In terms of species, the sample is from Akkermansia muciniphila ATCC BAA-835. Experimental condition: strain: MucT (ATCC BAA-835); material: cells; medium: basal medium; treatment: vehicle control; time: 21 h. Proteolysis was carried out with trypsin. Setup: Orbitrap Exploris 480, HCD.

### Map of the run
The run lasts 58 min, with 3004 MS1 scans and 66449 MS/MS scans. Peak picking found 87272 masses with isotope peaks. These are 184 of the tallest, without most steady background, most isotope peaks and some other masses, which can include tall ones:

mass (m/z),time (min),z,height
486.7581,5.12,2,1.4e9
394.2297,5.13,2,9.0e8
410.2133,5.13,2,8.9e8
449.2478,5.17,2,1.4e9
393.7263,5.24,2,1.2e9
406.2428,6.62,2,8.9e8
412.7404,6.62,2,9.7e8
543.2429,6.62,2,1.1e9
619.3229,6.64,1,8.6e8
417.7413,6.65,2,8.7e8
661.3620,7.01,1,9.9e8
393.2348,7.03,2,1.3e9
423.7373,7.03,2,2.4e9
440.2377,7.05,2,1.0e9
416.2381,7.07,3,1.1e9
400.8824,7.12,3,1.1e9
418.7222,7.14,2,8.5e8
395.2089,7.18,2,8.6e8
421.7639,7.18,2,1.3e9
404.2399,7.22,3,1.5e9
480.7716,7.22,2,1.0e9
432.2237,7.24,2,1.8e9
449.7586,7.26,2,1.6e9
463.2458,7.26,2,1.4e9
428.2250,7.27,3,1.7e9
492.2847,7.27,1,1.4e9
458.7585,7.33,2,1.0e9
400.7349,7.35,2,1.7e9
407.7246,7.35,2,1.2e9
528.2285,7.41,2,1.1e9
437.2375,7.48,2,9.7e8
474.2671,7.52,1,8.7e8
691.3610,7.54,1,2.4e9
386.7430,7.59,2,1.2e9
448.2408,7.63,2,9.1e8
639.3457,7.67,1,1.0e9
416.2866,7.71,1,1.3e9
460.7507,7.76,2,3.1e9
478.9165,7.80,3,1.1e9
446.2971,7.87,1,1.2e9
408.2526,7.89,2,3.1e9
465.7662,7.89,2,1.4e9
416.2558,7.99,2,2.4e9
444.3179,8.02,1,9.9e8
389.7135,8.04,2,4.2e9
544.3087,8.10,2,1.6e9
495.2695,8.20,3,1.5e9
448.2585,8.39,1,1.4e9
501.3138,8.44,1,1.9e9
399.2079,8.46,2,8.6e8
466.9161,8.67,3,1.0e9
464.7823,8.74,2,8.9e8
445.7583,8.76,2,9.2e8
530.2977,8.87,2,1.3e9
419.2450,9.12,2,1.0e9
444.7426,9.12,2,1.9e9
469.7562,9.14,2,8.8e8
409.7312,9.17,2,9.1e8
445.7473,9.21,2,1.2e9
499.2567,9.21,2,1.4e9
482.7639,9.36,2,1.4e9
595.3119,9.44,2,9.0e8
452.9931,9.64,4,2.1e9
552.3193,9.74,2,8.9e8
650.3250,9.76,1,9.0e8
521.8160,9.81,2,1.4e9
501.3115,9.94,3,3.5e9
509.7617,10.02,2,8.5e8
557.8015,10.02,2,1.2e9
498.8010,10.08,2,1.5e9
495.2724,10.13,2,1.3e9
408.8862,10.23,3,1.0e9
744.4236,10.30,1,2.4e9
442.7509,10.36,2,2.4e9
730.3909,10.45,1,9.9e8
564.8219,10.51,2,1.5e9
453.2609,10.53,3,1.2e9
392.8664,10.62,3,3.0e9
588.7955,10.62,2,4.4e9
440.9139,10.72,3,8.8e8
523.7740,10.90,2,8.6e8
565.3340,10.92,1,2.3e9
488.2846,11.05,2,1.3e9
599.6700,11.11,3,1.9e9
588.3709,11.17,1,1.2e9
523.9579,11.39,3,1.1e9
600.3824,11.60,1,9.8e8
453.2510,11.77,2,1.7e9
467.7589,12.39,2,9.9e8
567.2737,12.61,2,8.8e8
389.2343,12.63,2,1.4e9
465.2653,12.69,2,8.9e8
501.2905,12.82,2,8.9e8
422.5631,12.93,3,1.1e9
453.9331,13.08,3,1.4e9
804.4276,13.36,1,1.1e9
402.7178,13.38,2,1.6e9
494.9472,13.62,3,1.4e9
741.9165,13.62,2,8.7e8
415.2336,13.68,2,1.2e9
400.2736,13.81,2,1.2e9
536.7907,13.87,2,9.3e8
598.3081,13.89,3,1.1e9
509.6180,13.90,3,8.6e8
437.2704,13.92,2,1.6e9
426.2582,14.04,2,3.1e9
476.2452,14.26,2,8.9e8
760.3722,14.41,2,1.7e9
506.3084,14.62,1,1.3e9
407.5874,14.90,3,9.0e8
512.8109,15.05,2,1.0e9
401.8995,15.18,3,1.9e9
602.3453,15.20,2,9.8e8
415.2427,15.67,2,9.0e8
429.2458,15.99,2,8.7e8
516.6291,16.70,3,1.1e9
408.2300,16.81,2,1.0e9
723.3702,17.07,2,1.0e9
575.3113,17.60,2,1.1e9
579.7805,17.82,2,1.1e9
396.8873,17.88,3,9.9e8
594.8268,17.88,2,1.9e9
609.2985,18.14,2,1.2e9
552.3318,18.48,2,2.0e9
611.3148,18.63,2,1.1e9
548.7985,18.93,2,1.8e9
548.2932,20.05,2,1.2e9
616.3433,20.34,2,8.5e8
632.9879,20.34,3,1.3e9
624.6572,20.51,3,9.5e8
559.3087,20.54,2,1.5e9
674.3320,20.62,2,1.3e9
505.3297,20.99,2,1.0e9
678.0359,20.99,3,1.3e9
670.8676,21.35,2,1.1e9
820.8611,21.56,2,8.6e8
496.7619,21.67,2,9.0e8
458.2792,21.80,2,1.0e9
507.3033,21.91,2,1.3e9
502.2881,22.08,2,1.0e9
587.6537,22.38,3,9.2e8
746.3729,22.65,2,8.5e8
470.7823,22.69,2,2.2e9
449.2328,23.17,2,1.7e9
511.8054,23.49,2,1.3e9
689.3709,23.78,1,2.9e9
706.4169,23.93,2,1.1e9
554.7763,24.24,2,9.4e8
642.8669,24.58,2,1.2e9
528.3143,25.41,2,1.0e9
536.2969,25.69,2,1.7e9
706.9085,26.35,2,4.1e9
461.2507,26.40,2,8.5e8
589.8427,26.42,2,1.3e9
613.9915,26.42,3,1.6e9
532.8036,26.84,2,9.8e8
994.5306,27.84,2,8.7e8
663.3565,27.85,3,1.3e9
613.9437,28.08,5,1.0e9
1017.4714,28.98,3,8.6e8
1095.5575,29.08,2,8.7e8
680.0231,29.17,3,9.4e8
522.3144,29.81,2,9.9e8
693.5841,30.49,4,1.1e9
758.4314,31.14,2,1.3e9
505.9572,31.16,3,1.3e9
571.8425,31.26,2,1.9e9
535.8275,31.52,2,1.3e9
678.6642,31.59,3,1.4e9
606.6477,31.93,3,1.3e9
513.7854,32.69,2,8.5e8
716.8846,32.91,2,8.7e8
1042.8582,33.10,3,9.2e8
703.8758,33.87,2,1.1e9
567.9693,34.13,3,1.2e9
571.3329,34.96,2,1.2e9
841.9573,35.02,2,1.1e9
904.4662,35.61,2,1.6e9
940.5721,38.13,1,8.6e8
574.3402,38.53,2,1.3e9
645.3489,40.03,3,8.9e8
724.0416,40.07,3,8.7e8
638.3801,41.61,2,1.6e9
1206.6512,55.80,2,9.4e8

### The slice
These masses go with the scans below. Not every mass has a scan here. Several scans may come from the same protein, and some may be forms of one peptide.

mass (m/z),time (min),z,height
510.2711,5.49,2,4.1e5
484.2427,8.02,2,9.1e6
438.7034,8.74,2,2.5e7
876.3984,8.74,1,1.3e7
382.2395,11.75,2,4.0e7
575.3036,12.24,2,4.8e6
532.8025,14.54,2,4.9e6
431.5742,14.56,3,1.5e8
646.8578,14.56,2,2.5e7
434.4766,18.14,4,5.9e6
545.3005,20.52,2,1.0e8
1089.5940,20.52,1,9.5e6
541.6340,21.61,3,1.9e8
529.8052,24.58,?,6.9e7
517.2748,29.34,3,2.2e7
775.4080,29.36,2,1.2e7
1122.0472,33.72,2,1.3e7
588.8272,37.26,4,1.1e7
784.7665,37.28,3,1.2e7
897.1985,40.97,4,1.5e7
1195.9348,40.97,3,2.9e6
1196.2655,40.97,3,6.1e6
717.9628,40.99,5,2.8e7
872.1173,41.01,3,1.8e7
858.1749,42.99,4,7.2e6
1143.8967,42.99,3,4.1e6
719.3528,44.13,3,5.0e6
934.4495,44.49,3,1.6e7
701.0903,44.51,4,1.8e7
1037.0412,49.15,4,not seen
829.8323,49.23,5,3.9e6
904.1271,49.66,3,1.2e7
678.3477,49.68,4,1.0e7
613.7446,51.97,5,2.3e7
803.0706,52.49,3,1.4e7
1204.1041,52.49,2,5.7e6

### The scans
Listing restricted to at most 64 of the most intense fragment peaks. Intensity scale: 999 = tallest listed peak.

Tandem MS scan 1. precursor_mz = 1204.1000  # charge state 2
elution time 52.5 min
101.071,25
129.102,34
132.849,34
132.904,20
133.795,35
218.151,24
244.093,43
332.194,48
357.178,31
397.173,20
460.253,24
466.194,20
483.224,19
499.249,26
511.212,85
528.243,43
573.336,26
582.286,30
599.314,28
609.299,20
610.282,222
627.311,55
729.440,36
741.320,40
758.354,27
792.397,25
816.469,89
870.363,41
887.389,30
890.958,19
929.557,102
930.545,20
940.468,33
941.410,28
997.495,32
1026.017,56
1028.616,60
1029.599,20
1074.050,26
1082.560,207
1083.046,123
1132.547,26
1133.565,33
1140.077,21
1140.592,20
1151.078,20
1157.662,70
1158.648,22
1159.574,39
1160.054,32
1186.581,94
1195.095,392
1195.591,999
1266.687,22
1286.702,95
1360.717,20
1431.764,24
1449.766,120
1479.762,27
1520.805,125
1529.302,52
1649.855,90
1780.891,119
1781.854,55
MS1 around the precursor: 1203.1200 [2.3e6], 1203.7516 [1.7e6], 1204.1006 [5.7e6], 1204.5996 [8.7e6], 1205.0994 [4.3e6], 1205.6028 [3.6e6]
Fragment annotation:
218.151 y(2) +KA
332.194 y(3) +N
460.253 y(4) +Q
573.336 y(5) +L
729.440 y(6) +R
816.469 y(7) +S
929.557 y(8) +L
1028.616 y(9) +V
1157.662 y(10) +E
1286.702 y(11) +E
1449.766 y(12) +Y
1520.805 y(13) +A
1649.855 y(14) +E
1780.891 y(15) +M
890.958 y(15)++
997.495 y(17)++ +NV
1026.017 y(18)++ +G
1082.560 y(19)++ +L
1140.077 y(20)++ +D
244.093 b(2) +QD
357.178 b(3) +L
528.243 b(5) +GN
627.311 b(6) +V
758.354 b(7) +M
887.389 b(8) +E
1159.574 b(20)++
1431.764 y(12)-H2O
1074.050 y(19)-NH3++
397.173 b(4)-NH3
511.212 b(5)-NH3
609.299 b(6)-H2O
610.282 b(6)-NH3
741.320 b(7)-NH3
870.363 b(8)-NH3
941.410 b(9)-NH3
1151.078 b(20)-NH3++
101.071 a(1)
599.314 a(6)
1195.095 prec-H2O++
1195.591 prec-NH3++
ID: QDLGNVMEAYEEVLSRLQNKA
Confidence in the match: 99%

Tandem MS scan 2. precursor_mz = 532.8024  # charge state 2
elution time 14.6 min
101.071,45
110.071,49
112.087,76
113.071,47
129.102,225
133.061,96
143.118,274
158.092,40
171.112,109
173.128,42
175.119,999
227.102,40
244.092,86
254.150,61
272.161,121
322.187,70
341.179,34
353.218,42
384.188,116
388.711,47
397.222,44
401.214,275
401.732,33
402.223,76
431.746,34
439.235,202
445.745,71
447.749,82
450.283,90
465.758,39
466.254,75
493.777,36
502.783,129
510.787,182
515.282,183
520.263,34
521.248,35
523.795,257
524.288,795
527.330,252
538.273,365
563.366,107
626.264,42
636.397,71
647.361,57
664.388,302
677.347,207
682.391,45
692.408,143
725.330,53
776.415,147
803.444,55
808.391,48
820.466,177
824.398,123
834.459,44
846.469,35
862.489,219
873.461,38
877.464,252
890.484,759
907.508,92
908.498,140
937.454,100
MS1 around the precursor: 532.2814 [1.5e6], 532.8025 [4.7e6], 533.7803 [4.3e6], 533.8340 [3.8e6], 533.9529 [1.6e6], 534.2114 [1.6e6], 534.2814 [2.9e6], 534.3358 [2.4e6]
Fragment annotation:
175.119 y(1) +R
401.214 y(3) +PE
538.273 y(4) +H
397.222 y(6)++ +VR
447.749 y(7)++ +T
171.112 b(2) +GL
272.161 b(3) +T
527.330 b(5) +VR
664.388 b(6) +H
890.484 b(8) +PE
445.745 b(8)++
158.092 y(1)-NH3
384.188 y(3)-NH3
520.263 y(4)-H2O
521.248 y(4)-NH3
677.347 y(5)-NH3
776.415 y(6)-NH3
388.711 y(6)-NH3++
877.464 y(7)-NH3
439.235 y(7)-NH3++
254.150 b(3)-H2O
353.218 b(4)-H2O
647.361 b(6)-NH3
873.461 b(8)-NH3
143.118 a(2)
636.397 a(6)
862.489 a(8)
523.795 prec-H2O++
524.288 prec-NH3++
227.102 internal-PE
110.071 imm(H)
112.087 imm(R-NH3)
ID: GLTVRHPER
Confidence in the match: 98%

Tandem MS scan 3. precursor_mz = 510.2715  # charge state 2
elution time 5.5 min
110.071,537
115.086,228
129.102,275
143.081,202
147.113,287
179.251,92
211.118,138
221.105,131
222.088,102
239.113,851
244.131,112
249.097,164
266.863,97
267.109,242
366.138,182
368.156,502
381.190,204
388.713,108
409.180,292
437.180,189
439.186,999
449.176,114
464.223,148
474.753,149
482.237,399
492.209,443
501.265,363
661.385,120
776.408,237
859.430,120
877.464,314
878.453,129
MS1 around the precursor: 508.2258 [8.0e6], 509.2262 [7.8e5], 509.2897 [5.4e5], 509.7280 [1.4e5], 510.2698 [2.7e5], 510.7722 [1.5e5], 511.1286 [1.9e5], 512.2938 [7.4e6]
Fragment annotation:
147.113 y(1) +K
661.385 y(5)
776.408 y(6) +D
388.713 y(6)++
877.464 y(7) +T
474.753 y(8)++ +A
143.081 b(2) +AA
244.131 b(3) +T
129.102 y(1)-H2O
115.086 a(2)
501.265 prec-H2O++
ID: AATDKEKEK
Confidence in the match: 98%

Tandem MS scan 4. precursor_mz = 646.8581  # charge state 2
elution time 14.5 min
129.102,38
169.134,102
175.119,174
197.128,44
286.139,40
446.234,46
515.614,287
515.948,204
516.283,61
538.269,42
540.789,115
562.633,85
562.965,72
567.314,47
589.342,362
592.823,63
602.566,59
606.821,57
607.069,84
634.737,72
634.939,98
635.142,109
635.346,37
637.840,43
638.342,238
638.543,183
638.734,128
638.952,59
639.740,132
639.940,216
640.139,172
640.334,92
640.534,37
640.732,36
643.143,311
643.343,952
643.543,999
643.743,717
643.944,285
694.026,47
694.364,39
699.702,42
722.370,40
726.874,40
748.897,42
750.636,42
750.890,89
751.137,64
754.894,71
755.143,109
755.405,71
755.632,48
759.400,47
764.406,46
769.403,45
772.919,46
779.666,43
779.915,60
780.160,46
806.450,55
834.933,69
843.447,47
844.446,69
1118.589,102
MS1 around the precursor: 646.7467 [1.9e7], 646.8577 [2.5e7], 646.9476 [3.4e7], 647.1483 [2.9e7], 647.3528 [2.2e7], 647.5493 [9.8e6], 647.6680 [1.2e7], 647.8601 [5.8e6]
Relative to scan 2, this peptide measures about 228.11 Da heavier. The two peak together, so the shorter may have broken off the longer in the ion source. The peaks in common include that scan's y(1) and y(4). Shifted by that mass: that scan's b(8) to 1118.589 (b(10) here).
Fragment annotation:
175.119 y(1) +R
538.269 y(4) +HPE
694.364 y(5) +R
589.342 y(10)++
286.139 b(3) +DLG
1118.589 b(10)
637.840 prec-H2O++
638.342 prec-NH3++
ID: DLGLTVRHPER
Confidence in the match: 90%

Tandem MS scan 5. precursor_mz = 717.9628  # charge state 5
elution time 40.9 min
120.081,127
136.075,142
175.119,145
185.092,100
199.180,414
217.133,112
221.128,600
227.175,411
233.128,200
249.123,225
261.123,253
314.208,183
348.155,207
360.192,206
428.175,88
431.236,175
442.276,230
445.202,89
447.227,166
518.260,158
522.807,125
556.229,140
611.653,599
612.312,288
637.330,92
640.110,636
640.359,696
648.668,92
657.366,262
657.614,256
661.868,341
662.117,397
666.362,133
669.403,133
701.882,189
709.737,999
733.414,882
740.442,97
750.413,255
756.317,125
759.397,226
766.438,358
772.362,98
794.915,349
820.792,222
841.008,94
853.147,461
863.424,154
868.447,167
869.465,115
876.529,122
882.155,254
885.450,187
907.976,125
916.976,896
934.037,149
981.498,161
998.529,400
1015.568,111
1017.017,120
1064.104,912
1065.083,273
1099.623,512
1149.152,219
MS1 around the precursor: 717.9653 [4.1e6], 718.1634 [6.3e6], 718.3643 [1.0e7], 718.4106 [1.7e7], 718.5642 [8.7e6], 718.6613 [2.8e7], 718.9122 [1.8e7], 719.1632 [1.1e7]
Fragment annotation:
175.119 y(1) +R
522.807 y(8)++
666.362 y(11)++ +TAD
701.882 y(12)++ +A
759.397 y(13)++ +D
794.915 y(14)++ +A
868.447 y(15)++ +F
916.976 y(16)++ +P
611.653 y(16)+++
981.498 y(17)++ +E
1017.017 y(18)++ +A
863.424 y(23)+++
249.123 b(2) +TF
772.362 b(7)
885.450 b(8) +I
998.529 b(9) +I
657.366 y(11)-H2O++
907.976 y(16)-H2O++
221.128 a(2)
428.175 internal-PTDN
120.081 imm(F)
ID: TFATVDHIIPTDNQAEPFADATADAMIRELRR
Confidence in the match: 90%
Probably mixed in: LLSPYVAPYDATSIRLLKEAGGIPLGR [z=4] - b(2) 227.175, b(3) 314.208, y(4) 442.276, y(7) 669.403, y(8) 740.442

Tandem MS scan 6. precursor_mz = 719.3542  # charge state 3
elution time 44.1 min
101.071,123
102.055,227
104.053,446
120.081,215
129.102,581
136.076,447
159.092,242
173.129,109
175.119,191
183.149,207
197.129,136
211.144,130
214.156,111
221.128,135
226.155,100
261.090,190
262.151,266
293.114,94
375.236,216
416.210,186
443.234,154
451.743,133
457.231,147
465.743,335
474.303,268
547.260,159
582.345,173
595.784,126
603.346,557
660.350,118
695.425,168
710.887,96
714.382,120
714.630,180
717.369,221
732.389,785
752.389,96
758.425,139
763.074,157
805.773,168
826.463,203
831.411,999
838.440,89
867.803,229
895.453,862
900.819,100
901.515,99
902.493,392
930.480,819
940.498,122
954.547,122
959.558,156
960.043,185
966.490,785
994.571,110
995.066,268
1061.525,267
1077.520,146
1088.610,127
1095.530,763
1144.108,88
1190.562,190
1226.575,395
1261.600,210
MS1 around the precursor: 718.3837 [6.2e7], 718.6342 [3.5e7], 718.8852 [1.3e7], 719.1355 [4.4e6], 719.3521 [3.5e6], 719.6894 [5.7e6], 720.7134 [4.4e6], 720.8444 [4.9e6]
Fragment annotation:
175.119 y(1) +R
262.151 y(2) +S
375.236 y(3) +L
474.303 y(4) +V
603.346 y(5) +E
732.389 y(6) +E
895.453 y(7) +Y
966.490 y(8) +A
1095.530 y(9) +E
1226.575 y(10) +M
547.260 b(4)
660.350 b(5) +L
717.369 b(6) +G
831.411 b(7) +N
416.210 b(7)++
930.480 b(8) +V
465.743 b(8)++
1061.525 b(9) +M
1190.562 b(10) +E
595.784 b(10)++
1261.600 b(11) +A
714.382 y(6)-H2O
1077.520 y(9)-H2O
457.231 b(8)-NH3++
261.090 internal-ME
293.114 internal-YE
101.071 imm(Q)
102.055 imm(E)
104.053 imm(M)
120.081 imm(F)
136.076 imm(Y)
ID: FRQDLGNVMEAYEEVLSR
Confidence in the match: 99%

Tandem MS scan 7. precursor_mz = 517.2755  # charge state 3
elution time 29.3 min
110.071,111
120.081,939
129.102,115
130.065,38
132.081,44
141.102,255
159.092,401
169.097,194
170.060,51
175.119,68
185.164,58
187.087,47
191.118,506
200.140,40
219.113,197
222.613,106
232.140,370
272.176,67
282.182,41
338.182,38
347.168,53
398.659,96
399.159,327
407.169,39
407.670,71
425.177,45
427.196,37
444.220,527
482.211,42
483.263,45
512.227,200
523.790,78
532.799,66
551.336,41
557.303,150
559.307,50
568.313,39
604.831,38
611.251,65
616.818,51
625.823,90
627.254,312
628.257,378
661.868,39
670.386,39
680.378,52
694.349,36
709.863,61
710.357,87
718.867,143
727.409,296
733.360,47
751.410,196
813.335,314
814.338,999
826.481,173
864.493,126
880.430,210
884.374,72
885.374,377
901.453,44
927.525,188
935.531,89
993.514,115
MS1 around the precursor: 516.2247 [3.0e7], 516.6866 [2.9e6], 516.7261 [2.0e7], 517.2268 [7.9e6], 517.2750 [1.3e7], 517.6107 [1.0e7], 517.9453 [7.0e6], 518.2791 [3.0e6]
Fragment annotation:
175.119 y(1) +R
232.140 y(2) +G
347.168 y(3) +D
444.220 y(4) +P
222.613 y(4)++
557.303 y(5) +L
670.386 y(6) +I
727.409 y(7) +G
826.481 y(8) +V
927.525 y(9) +T
532.799 y(10)++ +H
568.313 y(11)++ +A
625.823 y(12)++ +D
718.867 y(13)++ +W
880.430 b(8)
993.514 b(9) +I
427.196 y(4)-NH3
523.790 y(10)-H2O++
559.307 y(11)-H2O++
616.818 y(12)-H2O++
709.863 y(13)-H2O++
710.357 y(13)-NH3++
272.176 a(2)
338.182 internal-HTV
425.177 internal-DAHT
110.071 imm(H)
159.092 imm(W)
ID: IWDAHTVGILPDGR
Confidence in the match: 99%

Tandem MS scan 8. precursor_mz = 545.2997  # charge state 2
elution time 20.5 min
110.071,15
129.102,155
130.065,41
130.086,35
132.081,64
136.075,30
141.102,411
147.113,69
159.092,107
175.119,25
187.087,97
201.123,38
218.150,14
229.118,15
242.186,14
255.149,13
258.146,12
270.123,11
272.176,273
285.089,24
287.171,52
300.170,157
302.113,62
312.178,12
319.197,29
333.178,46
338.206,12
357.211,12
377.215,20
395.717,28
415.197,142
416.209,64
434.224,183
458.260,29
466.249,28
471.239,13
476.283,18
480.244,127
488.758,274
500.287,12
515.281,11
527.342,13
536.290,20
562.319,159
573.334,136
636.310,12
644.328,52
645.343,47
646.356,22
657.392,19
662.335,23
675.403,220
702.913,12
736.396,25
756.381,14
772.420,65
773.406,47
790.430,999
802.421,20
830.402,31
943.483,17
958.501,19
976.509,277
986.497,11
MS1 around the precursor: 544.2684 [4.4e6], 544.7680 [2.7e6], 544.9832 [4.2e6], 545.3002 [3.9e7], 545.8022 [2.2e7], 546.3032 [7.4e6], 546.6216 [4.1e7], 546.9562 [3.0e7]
Fragment annotation:
147.113 y(1) +K
333.178 y(3) +GE
434.224 y(4) +T
562.319 y(5) +K
675.403 y(6) +I
338.206 y(6)++
790.430 y(7) +D
395.717 y(7)++
976.509 y(8) +W
488.758 y(8)++
300.170 b(2) +LW
415.197 b(3) +D
943.483 b(8)
129.102 y(1)-H2O
130.086 y(1)-NH3
258.146 y(2)-H2O
416.209 y(4)-H2O
657.392 y(6)-H2O
772.420 y(7)-H2O
773.406 y(7)-NH3
958.501 y(8)-H2O
480.244 y(8)-NH3++
272.176 a(2)
536.290 prec-H2O++
242.186 internal-IK
287.171 internal-KTG
302.113 internal-WD
357.211 internal-DIK
458.260 internal-DIKT
159.092 imm(W)
ID: LWDIKTGEK
Confidence in the match: 99%
Probably mixed in: EVLKELGKYPVTTR [z=3] - y(1) 175.119, b(2) 229.118, y(3) 377.215, y(4) 476.283, y(5) 573.334, y(6) 736.396

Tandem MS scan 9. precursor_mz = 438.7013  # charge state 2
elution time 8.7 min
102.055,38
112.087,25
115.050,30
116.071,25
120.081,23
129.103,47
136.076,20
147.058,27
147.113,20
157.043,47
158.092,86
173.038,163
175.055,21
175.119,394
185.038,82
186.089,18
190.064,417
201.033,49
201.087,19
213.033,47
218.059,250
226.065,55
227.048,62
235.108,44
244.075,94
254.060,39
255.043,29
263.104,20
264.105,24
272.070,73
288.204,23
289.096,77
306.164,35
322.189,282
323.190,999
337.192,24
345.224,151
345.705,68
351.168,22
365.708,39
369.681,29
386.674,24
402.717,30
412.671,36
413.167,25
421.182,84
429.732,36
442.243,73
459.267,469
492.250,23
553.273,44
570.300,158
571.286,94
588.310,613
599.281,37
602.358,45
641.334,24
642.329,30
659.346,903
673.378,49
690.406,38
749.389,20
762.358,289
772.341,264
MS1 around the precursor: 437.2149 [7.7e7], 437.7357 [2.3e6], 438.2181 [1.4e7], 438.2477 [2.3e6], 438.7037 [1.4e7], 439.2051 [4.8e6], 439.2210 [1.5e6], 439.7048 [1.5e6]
Fragment annotation:
175.119 y(1) +R
288.204 y(2) +I
345.224 y(3) +G
459.267 y(4) +N
588.310 y(5) +E
659.346 y(6) +A
762.358 y(7) +C
218.059 b(2) +NC
289.096 b(3) +A
158.092 y(1)-NH3
442.243 y(4)-NH3
570.300 y(5)-H2O
571.286 y(5)-NH3
641.334 y(6)-H2O
201.033 b(2)-NH3
272.070 b(3)-NH3
190.064 a(2)
147.058 internal-CA-CO
175.055 internal-CA
201.087 internal-AE
102.055 imm(E)
112.087 imm(R-NH3)
ID: NCAENGIR
Confidence in the match: 90%

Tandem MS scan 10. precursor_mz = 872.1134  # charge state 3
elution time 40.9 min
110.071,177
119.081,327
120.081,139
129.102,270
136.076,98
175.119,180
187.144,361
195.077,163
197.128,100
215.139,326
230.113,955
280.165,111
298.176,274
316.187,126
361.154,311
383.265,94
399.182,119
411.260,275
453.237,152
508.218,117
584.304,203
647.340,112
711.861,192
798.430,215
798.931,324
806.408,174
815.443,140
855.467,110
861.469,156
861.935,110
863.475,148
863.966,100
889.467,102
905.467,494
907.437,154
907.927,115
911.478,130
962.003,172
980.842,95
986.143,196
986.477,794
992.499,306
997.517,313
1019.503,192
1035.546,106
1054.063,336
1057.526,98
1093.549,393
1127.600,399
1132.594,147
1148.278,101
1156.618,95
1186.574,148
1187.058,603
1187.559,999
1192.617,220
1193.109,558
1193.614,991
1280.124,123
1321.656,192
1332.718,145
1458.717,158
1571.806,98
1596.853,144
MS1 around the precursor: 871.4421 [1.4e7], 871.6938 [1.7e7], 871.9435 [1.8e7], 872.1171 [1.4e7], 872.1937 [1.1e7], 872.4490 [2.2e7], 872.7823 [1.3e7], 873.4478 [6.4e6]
Fragment annotation:
175.119 y(1) +R
905.467 y(8)
453.237 y(8)++
992.499 y(9) +S
1093.549 y(10) +T
1192.617 y(11) +V
1321.656 y(12) +E
1458.717 y(13) +H
1571.806 y(14) +L
911.478 y(16)++ +HL
962.003 y(17)++ +T
997.517 y(18)++ +A
1054.063 y(19)++ +I
1127.600 y(20)++ +F
1193.109 y(21)++ +M
230.113 b(2) +TQ
361.154 b(3) +M
508.218 b(4) +F
1156.618 b(10)
647.340 b(11)++ +H
711.861 b(12)++ +E
110.071 imm(H)
120.081 imm(F)
1193.614 y(21)++ iso1
ID: TQMFIATHLLHEVTSPQAFGMVR
Confidence in the match: 99%

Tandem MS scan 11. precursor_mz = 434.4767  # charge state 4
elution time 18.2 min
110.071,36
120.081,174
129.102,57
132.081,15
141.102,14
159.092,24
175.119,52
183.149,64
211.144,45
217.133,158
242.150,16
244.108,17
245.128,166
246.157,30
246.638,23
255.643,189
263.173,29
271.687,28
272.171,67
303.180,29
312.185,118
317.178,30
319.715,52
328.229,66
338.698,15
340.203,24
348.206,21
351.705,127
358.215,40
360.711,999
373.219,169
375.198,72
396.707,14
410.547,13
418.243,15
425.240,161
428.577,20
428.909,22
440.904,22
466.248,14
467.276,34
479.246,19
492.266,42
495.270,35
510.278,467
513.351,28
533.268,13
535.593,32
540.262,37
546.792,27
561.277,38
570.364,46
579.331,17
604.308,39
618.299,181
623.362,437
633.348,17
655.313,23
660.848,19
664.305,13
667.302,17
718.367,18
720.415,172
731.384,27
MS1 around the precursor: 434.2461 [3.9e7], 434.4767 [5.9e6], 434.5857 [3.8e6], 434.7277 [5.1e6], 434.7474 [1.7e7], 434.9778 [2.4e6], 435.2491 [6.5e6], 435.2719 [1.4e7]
Fragment annotation:
175.119 y(1) +R
418.243 y(3) +KD
533.268 y(4) +D
664.305 y(5) +M
396.707 y(6)++ +K
540.262 y(9)++ +TGE
604.308 y(10)++ +K
660.848 y(11)++ +I
440.904 y(11)+++
718.367 y(12)++ +D
479.246 y(12)+++
510.278 b(4)-H2O
272.171 a(2)
159.092 imm(W)
ID: LWDIKTGEKMDKDR
Confidence in the match: 99%
Probably mixed in: KAKEILGWEAR [z=3] - y(2) 246.157, y(3) 375.198, y(4) 561.277, b(5) 570.364, y(5) 618.299, y(6) 731.384

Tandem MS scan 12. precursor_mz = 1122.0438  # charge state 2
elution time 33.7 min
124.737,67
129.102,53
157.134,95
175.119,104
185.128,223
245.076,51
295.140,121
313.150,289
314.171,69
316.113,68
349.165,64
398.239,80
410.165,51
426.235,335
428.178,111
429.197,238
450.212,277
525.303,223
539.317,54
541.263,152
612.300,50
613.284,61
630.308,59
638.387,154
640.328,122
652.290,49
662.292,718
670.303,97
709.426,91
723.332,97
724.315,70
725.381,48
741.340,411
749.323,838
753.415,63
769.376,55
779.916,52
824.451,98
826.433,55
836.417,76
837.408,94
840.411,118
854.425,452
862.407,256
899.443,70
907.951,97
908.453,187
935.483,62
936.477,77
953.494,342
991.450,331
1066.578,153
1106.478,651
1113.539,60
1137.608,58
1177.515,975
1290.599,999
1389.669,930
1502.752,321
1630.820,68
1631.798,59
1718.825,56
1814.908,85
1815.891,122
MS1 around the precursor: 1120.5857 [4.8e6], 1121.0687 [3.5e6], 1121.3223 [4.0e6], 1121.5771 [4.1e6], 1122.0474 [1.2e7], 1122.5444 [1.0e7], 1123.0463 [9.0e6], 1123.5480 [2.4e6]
Fragment annotation:
175.119 y(1) +R
349.165 y(2) +C(pam)
450.212 y(3) +T
662.292 y(5) +PD
749.323 y(6) +S
862.407 y(7) +I
991.450 y(8) +E
1106.478 y(9) +D
1177.515 y(10) +A
1290.599 y(11) +L
1389.669 y(12) +V
1502.752 y(13) +I
1630.820 y(14) +Q
1814.908 y(16) +PS
907.951 y(16)++
185.128 b(2) +LA
314.171 b(3) +E
429.197 b(4) +D
613.284 b(6) +PS
741.340 b(7) +Q
854.425 b(8) +I
953.494 b(9) +V
1066.578 b(10) +L
1137.608 b(11) +A
899.443 y(16)-NH3++
723.332 b(7)-H2O
724.315 b(7)-NH3
836.417 b(8)-H2O
935.483 b(9)-H2O
157.134 a(2)
826.433 a(8)
1113.539 prec-NH3++
245.076 internal-ED
295.140 internal-PSQ-H2O
313.150 internal-PSQ
316.113 internal-AED
426.235 internal-PSQI
428.178 internal-DPSQ
525.303 internal-PSQIV
638.387 internal-PSQIVL
908.453 y(16)++ iso1
ID: LAEDPSQIVLADEISPDTC(pam)R
Confidence in the match: 90%

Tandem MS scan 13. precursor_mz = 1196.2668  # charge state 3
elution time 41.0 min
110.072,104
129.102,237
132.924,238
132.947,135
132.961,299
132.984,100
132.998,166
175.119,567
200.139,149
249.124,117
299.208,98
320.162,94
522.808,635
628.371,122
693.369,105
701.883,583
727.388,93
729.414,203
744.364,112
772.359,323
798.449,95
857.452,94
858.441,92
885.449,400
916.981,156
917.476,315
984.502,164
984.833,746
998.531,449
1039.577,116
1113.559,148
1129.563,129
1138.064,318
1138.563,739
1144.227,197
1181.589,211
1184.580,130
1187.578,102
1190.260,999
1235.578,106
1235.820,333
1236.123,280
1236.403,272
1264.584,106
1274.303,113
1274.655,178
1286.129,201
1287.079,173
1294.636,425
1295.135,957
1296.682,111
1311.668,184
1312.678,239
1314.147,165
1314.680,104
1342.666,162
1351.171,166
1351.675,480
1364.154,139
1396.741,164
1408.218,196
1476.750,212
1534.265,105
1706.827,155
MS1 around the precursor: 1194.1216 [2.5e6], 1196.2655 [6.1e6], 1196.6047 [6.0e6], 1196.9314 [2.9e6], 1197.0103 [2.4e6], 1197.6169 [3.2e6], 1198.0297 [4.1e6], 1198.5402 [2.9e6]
Fragment annotation:
175.119 y(1) +R
522.808 y(8)++
701.883 y(12)++
916.981 y(16)++
1138.563 y(20)++
1295.135 y(23)++ +PTD
1351.675 y(24)++ +I
1408.218 y(25)++ +I
1476.750 y(26)++ +H
1534.265 y(27)++ +D
1113.559 y(30)+++ +ATV
249.124 b(2) +TF
320.162 b(3) +A
772.359 b(7)
885.449 b(8) +I
998.531 b(9) +I
1311.668 b(12) +PTD
1706.827 b(31)++
1314.680 y(11)-NH3
693.369 y(12)-NH3++
1129.563 y(20)-H2O++
1187.578 y(21)-NH3++
1286.129 y(23)-H2O++
1342.666 y(24)-H2O++
857.452 a(8)
1190.260 prec-H2O+++
110.072 imm(H)
917.476 y(16)++ iso1
1312.678 b(12) iso1
ID: TFATVDHIIPTDNQ(deam)AEPFADATADAMIRELRR
Confidence in the match: 40%
Other contenders: TFATVDHIIPTDNQAEPFADATADAMIRELRR selected as M+1, probability 25%; TFATVDHIIPTDN(deam)QAEPFADATADAMIRELRR, probability 20%

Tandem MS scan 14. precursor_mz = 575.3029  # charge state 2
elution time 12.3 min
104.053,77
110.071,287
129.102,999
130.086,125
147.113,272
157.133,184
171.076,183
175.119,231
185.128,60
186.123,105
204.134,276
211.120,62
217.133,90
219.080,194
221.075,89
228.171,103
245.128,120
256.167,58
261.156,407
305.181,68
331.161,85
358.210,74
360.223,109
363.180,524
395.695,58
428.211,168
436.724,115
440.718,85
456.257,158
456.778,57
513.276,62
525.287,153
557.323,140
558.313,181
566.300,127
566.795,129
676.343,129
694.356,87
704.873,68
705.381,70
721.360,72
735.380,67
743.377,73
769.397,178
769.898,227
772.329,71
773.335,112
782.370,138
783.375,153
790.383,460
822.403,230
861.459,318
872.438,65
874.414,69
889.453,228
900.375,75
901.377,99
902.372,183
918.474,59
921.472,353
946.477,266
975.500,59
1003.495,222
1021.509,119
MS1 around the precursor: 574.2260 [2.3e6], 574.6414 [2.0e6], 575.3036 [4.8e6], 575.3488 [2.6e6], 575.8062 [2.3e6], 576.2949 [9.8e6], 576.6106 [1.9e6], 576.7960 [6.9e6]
Fragment annotation:
147.113 y(1) +K
204.134 y(2) +G
261.156 y(3) +G
360.223 y(4) +V
694.356 y(7) +GYN
456.257 b(4)
513.276 b(5) +G
676.343 b(6) +Y
790.383 b(7) +N
395.695 b(7)++
889.453 b(8) +V
946.477 b(9) +G
1003.495 b(10) +G
129.102 y(1)-H2O
130.086 y(1)-NH3
186.123 y(2)-H2O
211.120 b(2)-NH3
872.438 b(8)-NH3
861.459 a(8)
918.474 a(9)
975.500 a(10)
566.300 prec-H2O++
566.795 prec-NH3++
ID: ARVEGYNVGGK
Confidence in the match: 99%

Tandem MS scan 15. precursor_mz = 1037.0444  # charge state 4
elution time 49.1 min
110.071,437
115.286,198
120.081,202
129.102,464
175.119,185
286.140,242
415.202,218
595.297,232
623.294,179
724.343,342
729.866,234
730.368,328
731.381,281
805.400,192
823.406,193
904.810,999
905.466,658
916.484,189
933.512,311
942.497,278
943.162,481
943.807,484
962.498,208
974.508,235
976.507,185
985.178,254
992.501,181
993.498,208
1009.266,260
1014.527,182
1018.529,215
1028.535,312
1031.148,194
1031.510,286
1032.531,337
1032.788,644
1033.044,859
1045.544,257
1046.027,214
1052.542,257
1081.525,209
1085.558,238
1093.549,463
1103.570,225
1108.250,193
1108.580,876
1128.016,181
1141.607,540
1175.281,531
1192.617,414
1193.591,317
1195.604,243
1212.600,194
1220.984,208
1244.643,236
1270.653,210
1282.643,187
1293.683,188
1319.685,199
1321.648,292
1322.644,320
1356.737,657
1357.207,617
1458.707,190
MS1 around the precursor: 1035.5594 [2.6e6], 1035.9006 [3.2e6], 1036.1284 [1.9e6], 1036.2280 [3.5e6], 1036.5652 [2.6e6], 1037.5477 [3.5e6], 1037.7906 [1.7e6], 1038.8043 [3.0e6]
Compared with scan 10, the neutral mass is about 1530.83 Da heavier. The peaks in common include that scan's y(1), y(8), y(9), y(10), y(11), y(12) and y(13).
Fragment annotation:
175.119 y(1) +R
905.466 y(8)
992.501 y(9) +S
1093.549 y(10) +T
1192.617 y(11) +V
1321.648 y(12) +E
1458.707 y(13) +H
729.866 y(13)++
943.162 y(25)+++
1108.250 y(30)+++
1282.643 y(35)+++
415.202 b(3) +IWD
623.294 b(5) +AH
724.343 b(6) +T
823.406 b(7) +V
985.178 b(26)+++
1045.544 y(19)-NH3++
805.400 b(7)-H2O
1103.570 b(20)-NH3++
595.297 a(5)
1032.531 prec-H2O++++
1032.788 prec-NH3++++
286.140 internal-TSP
110.071 imm(H)
120.081 imm(F)
730.368 y(13)++ iso1
993.498 y(9) iso1
1033.044 prec-NH3++++ iso1
1322.644 y(12) iso1
ID: IWDAHTVGILPDGRTQMFIATHLLHEVTSPQAFGMVR
Confidence in the match: 90%

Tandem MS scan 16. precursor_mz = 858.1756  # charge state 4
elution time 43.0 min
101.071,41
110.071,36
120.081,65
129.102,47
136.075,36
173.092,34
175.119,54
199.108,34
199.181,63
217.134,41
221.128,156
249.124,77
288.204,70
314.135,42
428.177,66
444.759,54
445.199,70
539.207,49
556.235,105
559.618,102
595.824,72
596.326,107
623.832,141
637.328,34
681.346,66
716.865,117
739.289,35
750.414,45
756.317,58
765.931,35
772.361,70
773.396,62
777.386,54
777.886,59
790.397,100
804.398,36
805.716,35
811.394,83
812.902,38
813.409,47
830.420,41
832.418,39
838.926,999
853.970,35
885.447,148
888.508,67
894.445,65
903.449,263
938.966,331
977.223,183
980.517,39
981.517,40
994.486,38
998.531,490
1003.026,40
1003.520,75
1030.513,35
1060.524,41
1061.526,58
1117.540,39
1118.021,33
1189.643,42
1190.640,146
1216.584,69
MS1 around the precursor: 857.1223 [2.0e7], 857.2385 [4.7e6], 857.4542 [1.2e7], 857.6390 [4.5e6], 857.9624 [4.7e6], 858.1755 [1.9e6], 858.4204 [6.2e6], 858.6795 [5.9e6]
Compared with scan 5, this peptide measures about 156.10 Da lighter. The peaks in common include scan 5's b(2), b(7), b(8), b(9) and y(1). Shifted by that mass, divided by the ion's charge: scan 5's y(8)++ to 444.759 (y(7)++ here), y(12)++ to 623.832 (y(11)++ here), y(13)++ to 681.346 (y(12)++ here), y(14)++ to 716.865 (y(13)++ here), y(15)++ to 790.397 (y(14)++ here).
Fragment annotation:
175.119 y(1) +R
288.204 y(2) +L
888.508 y(7)
444.759 y(7)++
623.832 y(11)++
681.346 y(12)++ +D
716.865 y(13)++ +A
790.397 y(14)++ +F
838.926 y(15)++ +P
559.618 y(15)+++
903.449 y(16)++ +E
938.966 y(17)++ +A
1117.540 y(20)++ +DNQ
1216.584 y(22)++ +PT
811.394 y(22)+++
249.124 b(2) +TF
772.361 b(7)
885.447 b(8) +I
998.531 b(9) +I
777.386 b(14)++
812.902 b(15)++ +A
830.420 y(15)-NH3++
894.445 y(16)-H2O++
994.486 y(18)-NH3++
980.517 b(9)-H2O
221.128 a(2)
173.092 internal-AT
199.108 internal-PT
314.135 internal-PTD
428.177 internal-PTDN
556.235 internal-PTDNQ
101.071 imm(Q)
110.071 imm(H)
120.081 imm(F)
777.886 b(14)++ iso1
813.409 b(15)++ iso1
981.517 b(9)-H2O iso1
ID: TFATVDHIIPTDNQAEPFADATADAMIRELR
Confidence in the match: 99%

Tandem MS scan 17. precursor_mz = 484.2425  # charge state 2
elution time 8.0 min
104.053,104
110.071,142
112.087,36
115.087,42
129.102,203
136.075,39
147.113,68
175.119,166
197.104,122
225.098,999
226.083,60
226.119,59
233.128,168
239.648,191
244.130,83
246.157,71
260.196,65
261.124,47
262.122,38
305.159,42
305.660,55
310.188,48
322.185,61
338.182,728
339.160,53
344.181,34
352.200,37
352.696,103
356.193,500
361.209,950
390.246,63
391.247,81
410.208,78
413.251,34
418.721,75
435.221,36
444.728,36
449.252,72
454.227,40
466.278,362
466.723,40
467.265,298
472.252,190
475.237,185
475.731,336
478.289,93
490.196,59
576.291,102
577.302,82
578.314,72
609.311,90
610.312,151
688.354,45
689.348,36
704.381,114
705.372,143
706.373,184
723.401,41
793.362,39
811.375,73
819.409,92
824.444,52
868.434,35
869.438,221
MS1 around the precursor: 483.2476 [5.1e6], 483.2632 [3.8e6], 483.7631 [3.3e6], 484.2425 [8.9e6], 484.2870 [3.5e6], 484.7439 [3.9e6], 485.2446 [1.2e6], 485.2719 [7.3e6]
Fragment annotation:
175.119 y(1) +R
322.185 y(2) +F
478.289 y(3) +R
361.209 y(5)++ +KD
418.721 y(6)++ +D
490.196 b(4)
793.362 b(6) +RF
305.159 y(2)-NH3
576.291 y(4)-NH3
704.381 y(5)-NH3
352.200 y(5)-H2O++
352.696 y(5)-NH3++
819.409 y(6)-NH3
410.208 y(6)-NH3++
475.237 prec-H2O++
475.731 prec-NH3++
104.053 imm(M)
112.087 imm(R-NH3)
ID: MDKDRFR
Confidence in the match: 99%

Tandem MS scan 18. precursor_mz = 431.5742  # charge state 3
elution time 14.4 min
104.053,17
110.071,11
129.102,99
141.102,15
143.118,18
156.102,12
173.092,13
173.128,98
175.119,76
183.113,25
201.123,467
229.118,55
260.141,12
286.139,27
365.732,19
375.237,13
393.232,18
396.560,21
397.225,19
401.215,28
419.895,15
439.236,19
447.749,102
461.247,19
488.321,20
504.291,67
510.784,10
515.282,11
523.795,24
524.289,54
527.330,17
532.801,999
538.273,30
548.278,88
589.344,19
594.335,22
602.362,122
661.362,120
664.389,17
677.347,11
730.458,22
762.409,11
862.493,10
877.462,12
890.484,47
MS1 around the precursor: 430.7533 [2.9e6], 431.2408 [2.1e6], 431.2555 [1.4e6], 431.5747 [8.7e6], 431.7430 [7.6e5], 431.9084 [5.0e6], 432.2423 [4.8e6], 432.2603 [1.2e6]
The same neutral mass as scan 4, at another charge and at about the same time. Shared peaks include scan 4's b(3), y(1), y(4) and y(10)++.
Fragment annotation:
175.119 y(1) +R
401.215 y(3) +PE
538.273 y(4) +H
397.225 y(6)++ +VR
447.749 y(7)++ +T
504.291 y(8)++ +L
532.801 y(9)++ +G
589.344 y(10)++ +L
393.232 y(10)+++
229.118 b(2) +DL
286.139 b(3) +G
677.347 y(5)-NH3
877.462 y(7)-NH3
439.236 y(7)-NH3++
523.795 y(9)-H2O++
524.289 y(9)-NH3++
201.123 a(2)
110.071 imm(H)
ID: DLGLTVRHPER
Confidence in the match: 99%

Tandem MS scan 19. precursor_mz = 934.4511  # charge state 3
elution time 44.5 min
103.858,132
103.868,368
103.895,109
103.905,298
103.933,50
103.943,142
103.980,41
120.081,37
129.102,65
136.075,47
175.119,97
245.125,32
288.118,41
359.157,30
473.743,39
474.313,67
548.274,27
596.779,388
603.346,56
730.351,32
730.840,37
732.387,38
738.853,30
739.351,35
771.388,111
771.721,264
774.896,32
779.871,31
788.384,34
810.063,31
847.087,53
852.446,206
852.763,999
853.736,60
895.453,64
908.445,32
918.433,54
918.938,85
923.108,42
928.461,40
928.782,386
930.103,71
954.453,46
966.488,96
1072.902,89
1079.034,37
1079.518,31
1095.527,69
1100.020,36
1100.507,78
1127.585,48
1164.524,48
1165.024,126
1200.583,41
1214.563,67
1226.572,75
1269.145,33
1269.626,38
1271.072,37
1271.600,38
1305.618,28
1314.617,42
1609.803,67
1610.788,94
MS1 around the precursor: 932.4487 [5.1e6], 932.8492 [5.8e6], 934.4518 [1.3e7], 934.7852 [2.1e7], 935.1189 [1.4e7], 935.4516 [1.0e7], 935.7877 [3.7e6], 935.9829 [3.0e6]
Relative to scan 6, this peptide measures about 645.29 Da heavier. Recurring here: that scan's y(1), y(5), y(6), y(7), y(8), y(9) and y(10). Shifted by that mass, divided by the ion's charge: scan 6's b(5) to 1305.618 (b(10) here), b(7)++ to 738.853 (b(12)++ here), b(8)++ to 788.384 (b(13)++ here), b(10)++ to 918.433 (b(15)++ here).
Fragment annotation:
175.119 y(1) +R
603.346 y(5)
732.387 y(6) +E
895.453 y(7) +Y
966.488 y(8) +A
1095.527 y(9) +E
548.274 y(9)++
1226.572 y(10) +M
1609.803 y(14)
596.779 b(9)++
1305.618 b(10) +L
738.853 b(12)++ +GN
788.384 b(13)++ +V
918.433 b(15)++ +ME
1100.020 b(18)++ +AYE
1164.524 b(19)++ +E
245.125 y(2)-NH3
1269.145 y(21)-H2O++
1269.626 y(21)-NH3++
730.351 b(12)-NH3++
779.871 b(13)-NH3++
928.461 prec-H2O+++
928.782 prec-NH3+++
359.157 internal-DKD
120.081 imm(F)
136.075 imm(Y)
739.351 b(12)++ iso1
918.938 b(15)++ iso1
1165.024 b(19)++ iso1
ID: MDKDRFRQDLGNVMEAYEEVLSR
Confidence in the match: 99%

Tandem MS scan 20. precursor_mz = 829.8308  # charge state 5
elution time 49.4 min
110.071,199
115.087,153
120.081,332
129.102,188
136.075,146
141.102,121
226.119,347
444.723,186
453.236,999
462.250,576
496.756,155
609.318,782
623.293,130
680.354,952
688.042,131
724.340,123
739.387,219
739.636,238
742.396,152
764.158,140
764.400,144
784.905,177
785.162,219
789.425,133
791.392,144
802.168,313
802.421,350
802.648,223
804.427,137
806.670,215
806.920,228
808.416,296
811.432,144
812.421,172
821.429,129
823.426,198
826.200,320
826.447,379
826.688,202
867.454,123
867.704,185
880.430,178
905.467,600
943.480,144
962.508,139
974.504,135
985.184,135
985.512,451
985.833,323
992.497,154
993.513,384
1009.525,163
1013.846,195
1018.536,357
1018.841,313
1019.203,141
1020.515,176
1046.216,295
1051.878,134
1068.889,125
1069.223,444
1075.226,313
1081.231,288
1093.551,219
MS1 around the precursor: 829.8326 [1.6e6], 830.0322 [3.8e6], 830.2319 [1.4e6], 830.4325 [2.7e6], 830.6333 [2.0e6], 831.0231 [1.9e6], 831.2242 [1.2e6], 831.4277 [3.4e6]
The same neutral mass as scan 15, in a different charge state and at about the same time. Recurring here: that scan's b(5), b(6), b(26)+++, y(8), y(9) and y(10).
Fragment annotation:
462.250 y(4)
609.318 y(5) +F
680.354 y(6) +A
808.416 y(7) +Q
905.467 y(8) +P
453.236 y(8)++
992.497 y(9) +S
496.756 y(9)++
1093.551 y(10) +T
1013.846 y(27)+++
623.293 b(5)
724.340 b(6) +T
880.430 b(8) +VG
993.513 b(9) +I
985.184 b(26)+++
1051.878 b(28)+++ +VT
791.392 y(7)-NH3
444.723 y(8)-NH3++
226.119 internal-PQ
110.071 imm(H)
120.081 imm(F)
985.512 b(26)+++ iso1
ID: IWDAHTVGILPDGRTQMFIATHLLHEVTSPQAFGMVR
Confidence in the match: 90%

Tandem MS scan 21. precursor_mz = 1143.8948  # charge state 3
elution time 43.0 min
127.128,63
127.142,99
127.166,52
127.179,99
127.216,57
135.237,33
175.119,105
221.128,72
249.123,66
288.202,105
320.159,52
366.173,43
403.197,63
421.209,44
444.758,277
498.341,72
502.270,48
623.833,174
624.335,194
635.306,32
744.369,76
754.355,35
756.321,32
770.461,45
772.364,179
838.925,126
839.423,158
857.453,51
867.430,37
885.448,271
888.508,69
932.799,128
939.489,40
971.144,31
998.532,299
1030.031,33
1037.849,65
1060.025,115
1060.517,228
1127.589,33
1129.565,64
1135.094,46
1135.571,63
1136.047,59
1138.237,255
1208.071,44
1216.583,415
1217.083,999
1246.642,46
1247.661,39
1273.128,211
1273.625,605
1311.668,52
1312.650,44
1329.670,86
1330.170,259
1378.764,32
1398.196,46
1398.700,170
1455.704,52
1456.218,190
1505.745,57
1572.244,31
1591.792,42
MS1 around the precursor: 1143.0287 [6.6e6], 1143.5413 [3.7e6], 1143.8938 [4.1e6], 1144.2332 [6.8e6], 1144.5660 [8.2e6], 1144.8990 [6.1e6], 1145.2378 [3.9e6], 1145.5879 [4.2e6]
Same neutral mass as scan 16, in a different charge state and at about the same time. Shared peaks include scan 16's b(9), y(1), y(2), y(7), y(7)++, y(11)++, y(15)++ and y(22)++.
Fragment annotation:
175.119 y(1) +R
288.202 y(2) +L
888.508 y(7)
444.758 y(7)++
502.270 y(8)++ +D
1246.642 y(11) +ATA
623.833 y(11)++
838.925 y(15)++
1060.025 y(19)++
1216.583 y(22)++ +PTD
1273.128 y(23)++ +I
1329.670 y(24)++ +I
1398.196 y(25)++ +H
1455.704 y(26)++ +D
249.123 b(2) +TF
320.159 b(3) +A
421.209 b(4) +T
635.306 b(6) +VD
772.364 b(7) +H
885.448 b(8) +I
998.532 b(9) +I
1311.668 b(12) +PTD
1208.071 y(22)-NH3++
403.197 b(4)-H2O
754.355 b(7)-H2O
867.430 b(8)-H2O
221.128 a(2)
744.369 a(7)
857.453 a(8)
1138.237 prec-NH3+++
624.335 y(11)++ iso1
839.423 y(15)++ iso1
1060.517 y(19)++ iso1
1217.083 y(22)++ iso1
1273.625 y(23)++ iso1
1330.170 y(24)++ iso1
ID: TFATVDHIIPTDNQAEPFADATADAMIRELR
Confidence in the match: 99%

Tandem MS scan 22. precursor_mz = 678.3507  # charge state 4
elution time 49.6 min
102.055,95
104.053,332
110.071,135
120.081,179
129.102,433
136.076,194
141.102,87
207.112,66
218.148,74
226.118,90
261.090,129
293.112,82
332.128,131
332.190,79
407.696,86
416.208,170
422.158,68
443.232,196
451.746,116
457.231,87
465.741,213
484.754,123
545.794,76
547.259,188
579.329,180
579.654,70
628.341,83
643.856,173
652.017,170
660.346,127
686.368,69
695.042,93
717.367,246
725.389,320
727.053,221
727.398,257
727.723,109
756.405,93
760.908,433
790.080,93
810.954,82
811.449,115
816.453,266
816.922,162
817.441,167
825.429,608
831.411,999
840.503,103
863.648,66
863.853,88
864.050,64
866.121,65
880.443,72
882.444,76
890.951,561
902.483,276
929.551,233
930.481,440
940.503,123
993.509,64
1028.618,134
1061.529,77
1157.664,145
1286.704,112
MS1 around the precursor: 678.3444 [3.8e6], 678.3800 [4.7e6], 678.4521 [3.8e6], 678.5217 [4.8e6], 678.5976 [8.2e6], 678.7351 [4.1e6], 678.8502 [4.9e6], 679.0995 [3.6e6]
Relative to scan 1, this peptide measures about 303.19 Da heavier. The peaks in common include that scan's y(2), y(3), y(8), y(9), y(10), y(11) and y(15)++. Shifted by that mass: that scan's b(6) to 930.481 (b(8) here), b(7) to 1061.529 (b(9) here).
Fragment annotation:
218.148 y(2) +KA
332.190 y(3) +N
929.551 y(8)
1028.618 y(9) +V
1157.664 y(10) +E
579.329 y(10)++
1286.704 y(11) +E
643.856 y(11)++
725.389 y(12)++ +Y
760.908 y(13)++ +A
825.429 y(14)++ +E
890.951 y(15)++ +M
547.259 b(4)
660.346 b(5) +L
717.367 b(6) +G
831.411 b(7) +N
416.208 b(7)++
930.481 b(8) +V
465.741 b(8)++
1061.529 b(9) +M
816.922 y(14)-NH3++
882.444 y(15)-NH3++
407.696 b(7)-NH3++
457.231 b(8)-NH3++
902.483 a(8)
261.090 internal-ME
293.112 internal-YE
332.128 internal-MEA
422.158 internal-YEE
102.055 imm(E)
104.053 imm(M)
120.081 imm(F)
136.076 imm(Y)
ID: FRQDLGNVMEAYEEVLSRLQNKA
Confidence in the match: 90%

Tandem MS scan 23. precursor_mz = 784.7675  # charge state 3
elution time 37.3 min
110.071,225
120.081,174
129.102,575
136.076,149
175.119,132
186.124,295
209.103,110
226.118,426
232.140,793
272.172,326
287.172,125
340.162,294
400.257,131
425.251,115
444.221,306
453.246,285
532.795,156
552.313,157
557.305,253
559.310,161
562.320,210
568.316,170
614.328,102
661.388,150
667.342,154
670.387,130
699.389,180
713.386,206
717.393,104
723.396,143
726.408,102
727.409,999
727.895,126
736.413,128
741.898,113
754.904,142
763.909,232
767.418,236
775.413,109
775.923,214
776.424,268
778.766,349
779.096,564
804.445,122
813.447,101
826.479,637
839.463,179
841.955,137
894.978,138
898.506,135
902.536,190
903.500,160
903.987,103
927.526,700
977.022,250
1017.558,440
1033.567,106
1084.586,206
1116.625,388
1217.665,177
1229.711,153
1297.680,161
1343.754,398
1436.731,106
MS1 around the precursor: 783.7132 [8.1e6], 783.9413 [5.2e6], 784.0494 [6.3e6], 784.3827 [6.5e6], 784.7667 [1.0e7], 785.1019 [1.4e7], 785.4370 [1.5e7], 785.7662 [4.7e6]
Compared with scan 7, this peptide measures about 802.48 Da heavier. Shared peaks include scan 7's y(4), y(5), y(6), y(7), y(8), y(9), y(10)++ and y(11)++.
Fragment annotation:
175.119 y(1) +R
232.140 y(2) +G
444.221 y(4) +PD
557.305 y(5) +L
670.387 y(6) +I
727.409 y(7) +G
826.479 y(8) +V
927.526 y(9) +T
532.795 y(10)++ +H
568.316 y(11)++ +A
1436.731 y(13) +WD
775.413 y(14)++ +I
839.463 y(15)++ +K
977.022 y(17)++ +FQ
1033.567 y(18)++ +L
186.124 b(2) +GK
287.172 b(3) +T
400.257 b(4) +L
1217.665 b(10)
713.386 b(12)++ +AH
763.909 b(13)++ +T
813.447 b(14)++ +V
841.955 b(15)++ +G
898.506 b(16)++ +I
559.310 y(11)-H2O++
894.978 y(16)-NH3++
754.904 b(13)-H2O++
804.445 b(14)-H2O++
778.766 prec-H2O+++
779.096 prec-NH3+++
209.103 internal-AH
110.071 imm(H)
120.081 imm(F)
ID: GKTLFQKIWDAHTVGILPDGR
Confidence in the match: 99%

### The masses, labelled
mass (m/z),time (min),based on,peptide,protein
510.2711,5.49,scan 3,AATDKEKEK,Peptidoglycan glycosyltransferase (B2UPL2)
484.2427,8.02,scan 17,MDKDRFR,purC
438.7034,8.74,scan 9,NCAENGIR,leuC
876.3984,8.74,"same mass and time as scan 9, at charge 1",NCAENGIR,leuC
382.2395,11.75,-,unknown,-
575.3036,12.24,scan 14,ARVEGYNVGGK,Peptidoglycan glycosyltransferase (B2UPL2)
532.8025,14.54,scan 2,GLTVRHPER,leuC
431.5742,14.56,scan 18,DLGLTVRHPER,leuC
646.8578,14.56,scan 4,DLGLTVRHPER,leuC
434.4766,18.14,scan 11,LWDIKTGEKMDKDR,purC
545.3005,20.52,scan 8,LWDIKTGEK,purC
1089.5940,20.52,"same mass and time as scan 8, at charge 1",LWDIKTGEK,purC
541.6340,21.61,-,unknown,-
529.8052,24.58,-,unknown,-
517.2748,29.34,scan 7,IWDAHTVGILPDGR,leuC
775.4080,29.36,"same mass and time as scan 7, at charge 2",IWDAHTVGILPDGR,leuC
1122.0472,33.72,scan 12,LAEDPSQIVLADEISPDTC(pam)R,purC
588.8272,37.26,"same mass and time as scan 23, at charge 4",GKTLFQKIWDAHTVGILPDGR,leuC
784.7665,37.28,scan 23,GKTLFQKIWDAHTVGILPDGR,leuC
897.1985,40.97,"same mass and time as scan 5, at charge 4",TFATVDHIIPTDNQAEPFADATADAMIRELRR,leuC
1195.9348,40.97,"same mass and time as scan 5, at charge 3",TFATVDHIIPTDNQAEPFADATADAMIRELRR,leuC
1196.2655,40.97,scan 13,TFATVDHIIPTDNQ(deam)AEPFADATADAMIRELRR (modification uncertain),leuC
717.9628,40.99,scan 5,TFATVDHIIPTDNQAEPFADATADAMIRELRR,leuC
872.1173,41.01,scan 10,TQMFIATHLLHEVTSPQAFGMVR,leuC
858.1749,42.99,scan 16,TFATVDHIIPTDNQAEPFADATADAMIRELR,leuC
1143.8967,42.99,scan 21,TFATVDHIIPTDNQAEPFADATADAMIRELR,leuC
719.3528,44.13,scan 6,FRQDLGNVMEAYEEVLSR,purC
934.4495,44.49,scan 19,MDKDRFRQDLGNVMEAYEEVLSR,purC
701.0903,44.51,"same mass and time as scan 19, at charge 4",MDKDRFRQDLGNVMEAYEEVLSR,purC
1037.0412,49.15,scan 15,IWDAHTVGILPDGRTQMFIATHLLHEVTSPQAFGMVR,leuC
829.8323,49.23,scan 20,IWDAHTVGILPDGRTQMFIATHLLHEVTSPQAFGMVR,leuC
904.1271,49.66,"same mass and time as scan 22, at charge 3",FRQDLGNVMEAYEEVLSRLQNKA,purC
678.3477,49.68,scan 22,FRQDLGNVMEAYEEVLSRLQNKA,purC
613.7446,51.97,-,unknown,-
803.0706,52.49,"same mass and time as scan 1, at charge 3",QDLGNVMEAYEEVLSRLQNKA,purC
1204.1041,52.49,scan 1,QDLGNVMEAYEEVLSRLQNKA,purC

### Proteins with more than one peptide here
- Scans 1, 6, 8, 11, 12, 17, 19 and 22: 8 peptides of Phosphoribosylaminoimidazole-succinocarboxamide synthase (purC, B2UP00). These scans cover residues 180-236 of its 236 residues.
- Scans 2, 4, 5, 7, 9, 10, 13, 15, 16, 18, 20, 21 and 23: 9 peptides of 3-isopropylmalate dehydratase large subunit (leuC, B2UPW8). These scans cover residues 2-96 of its 470 residues.
- Scans 3 and 14: 2 peptides of Peptidoglycan glycosyltransferase (Amuc_0652, B2UPL2). These scans cover residues 111-119 and 589-599 of its 699 residues.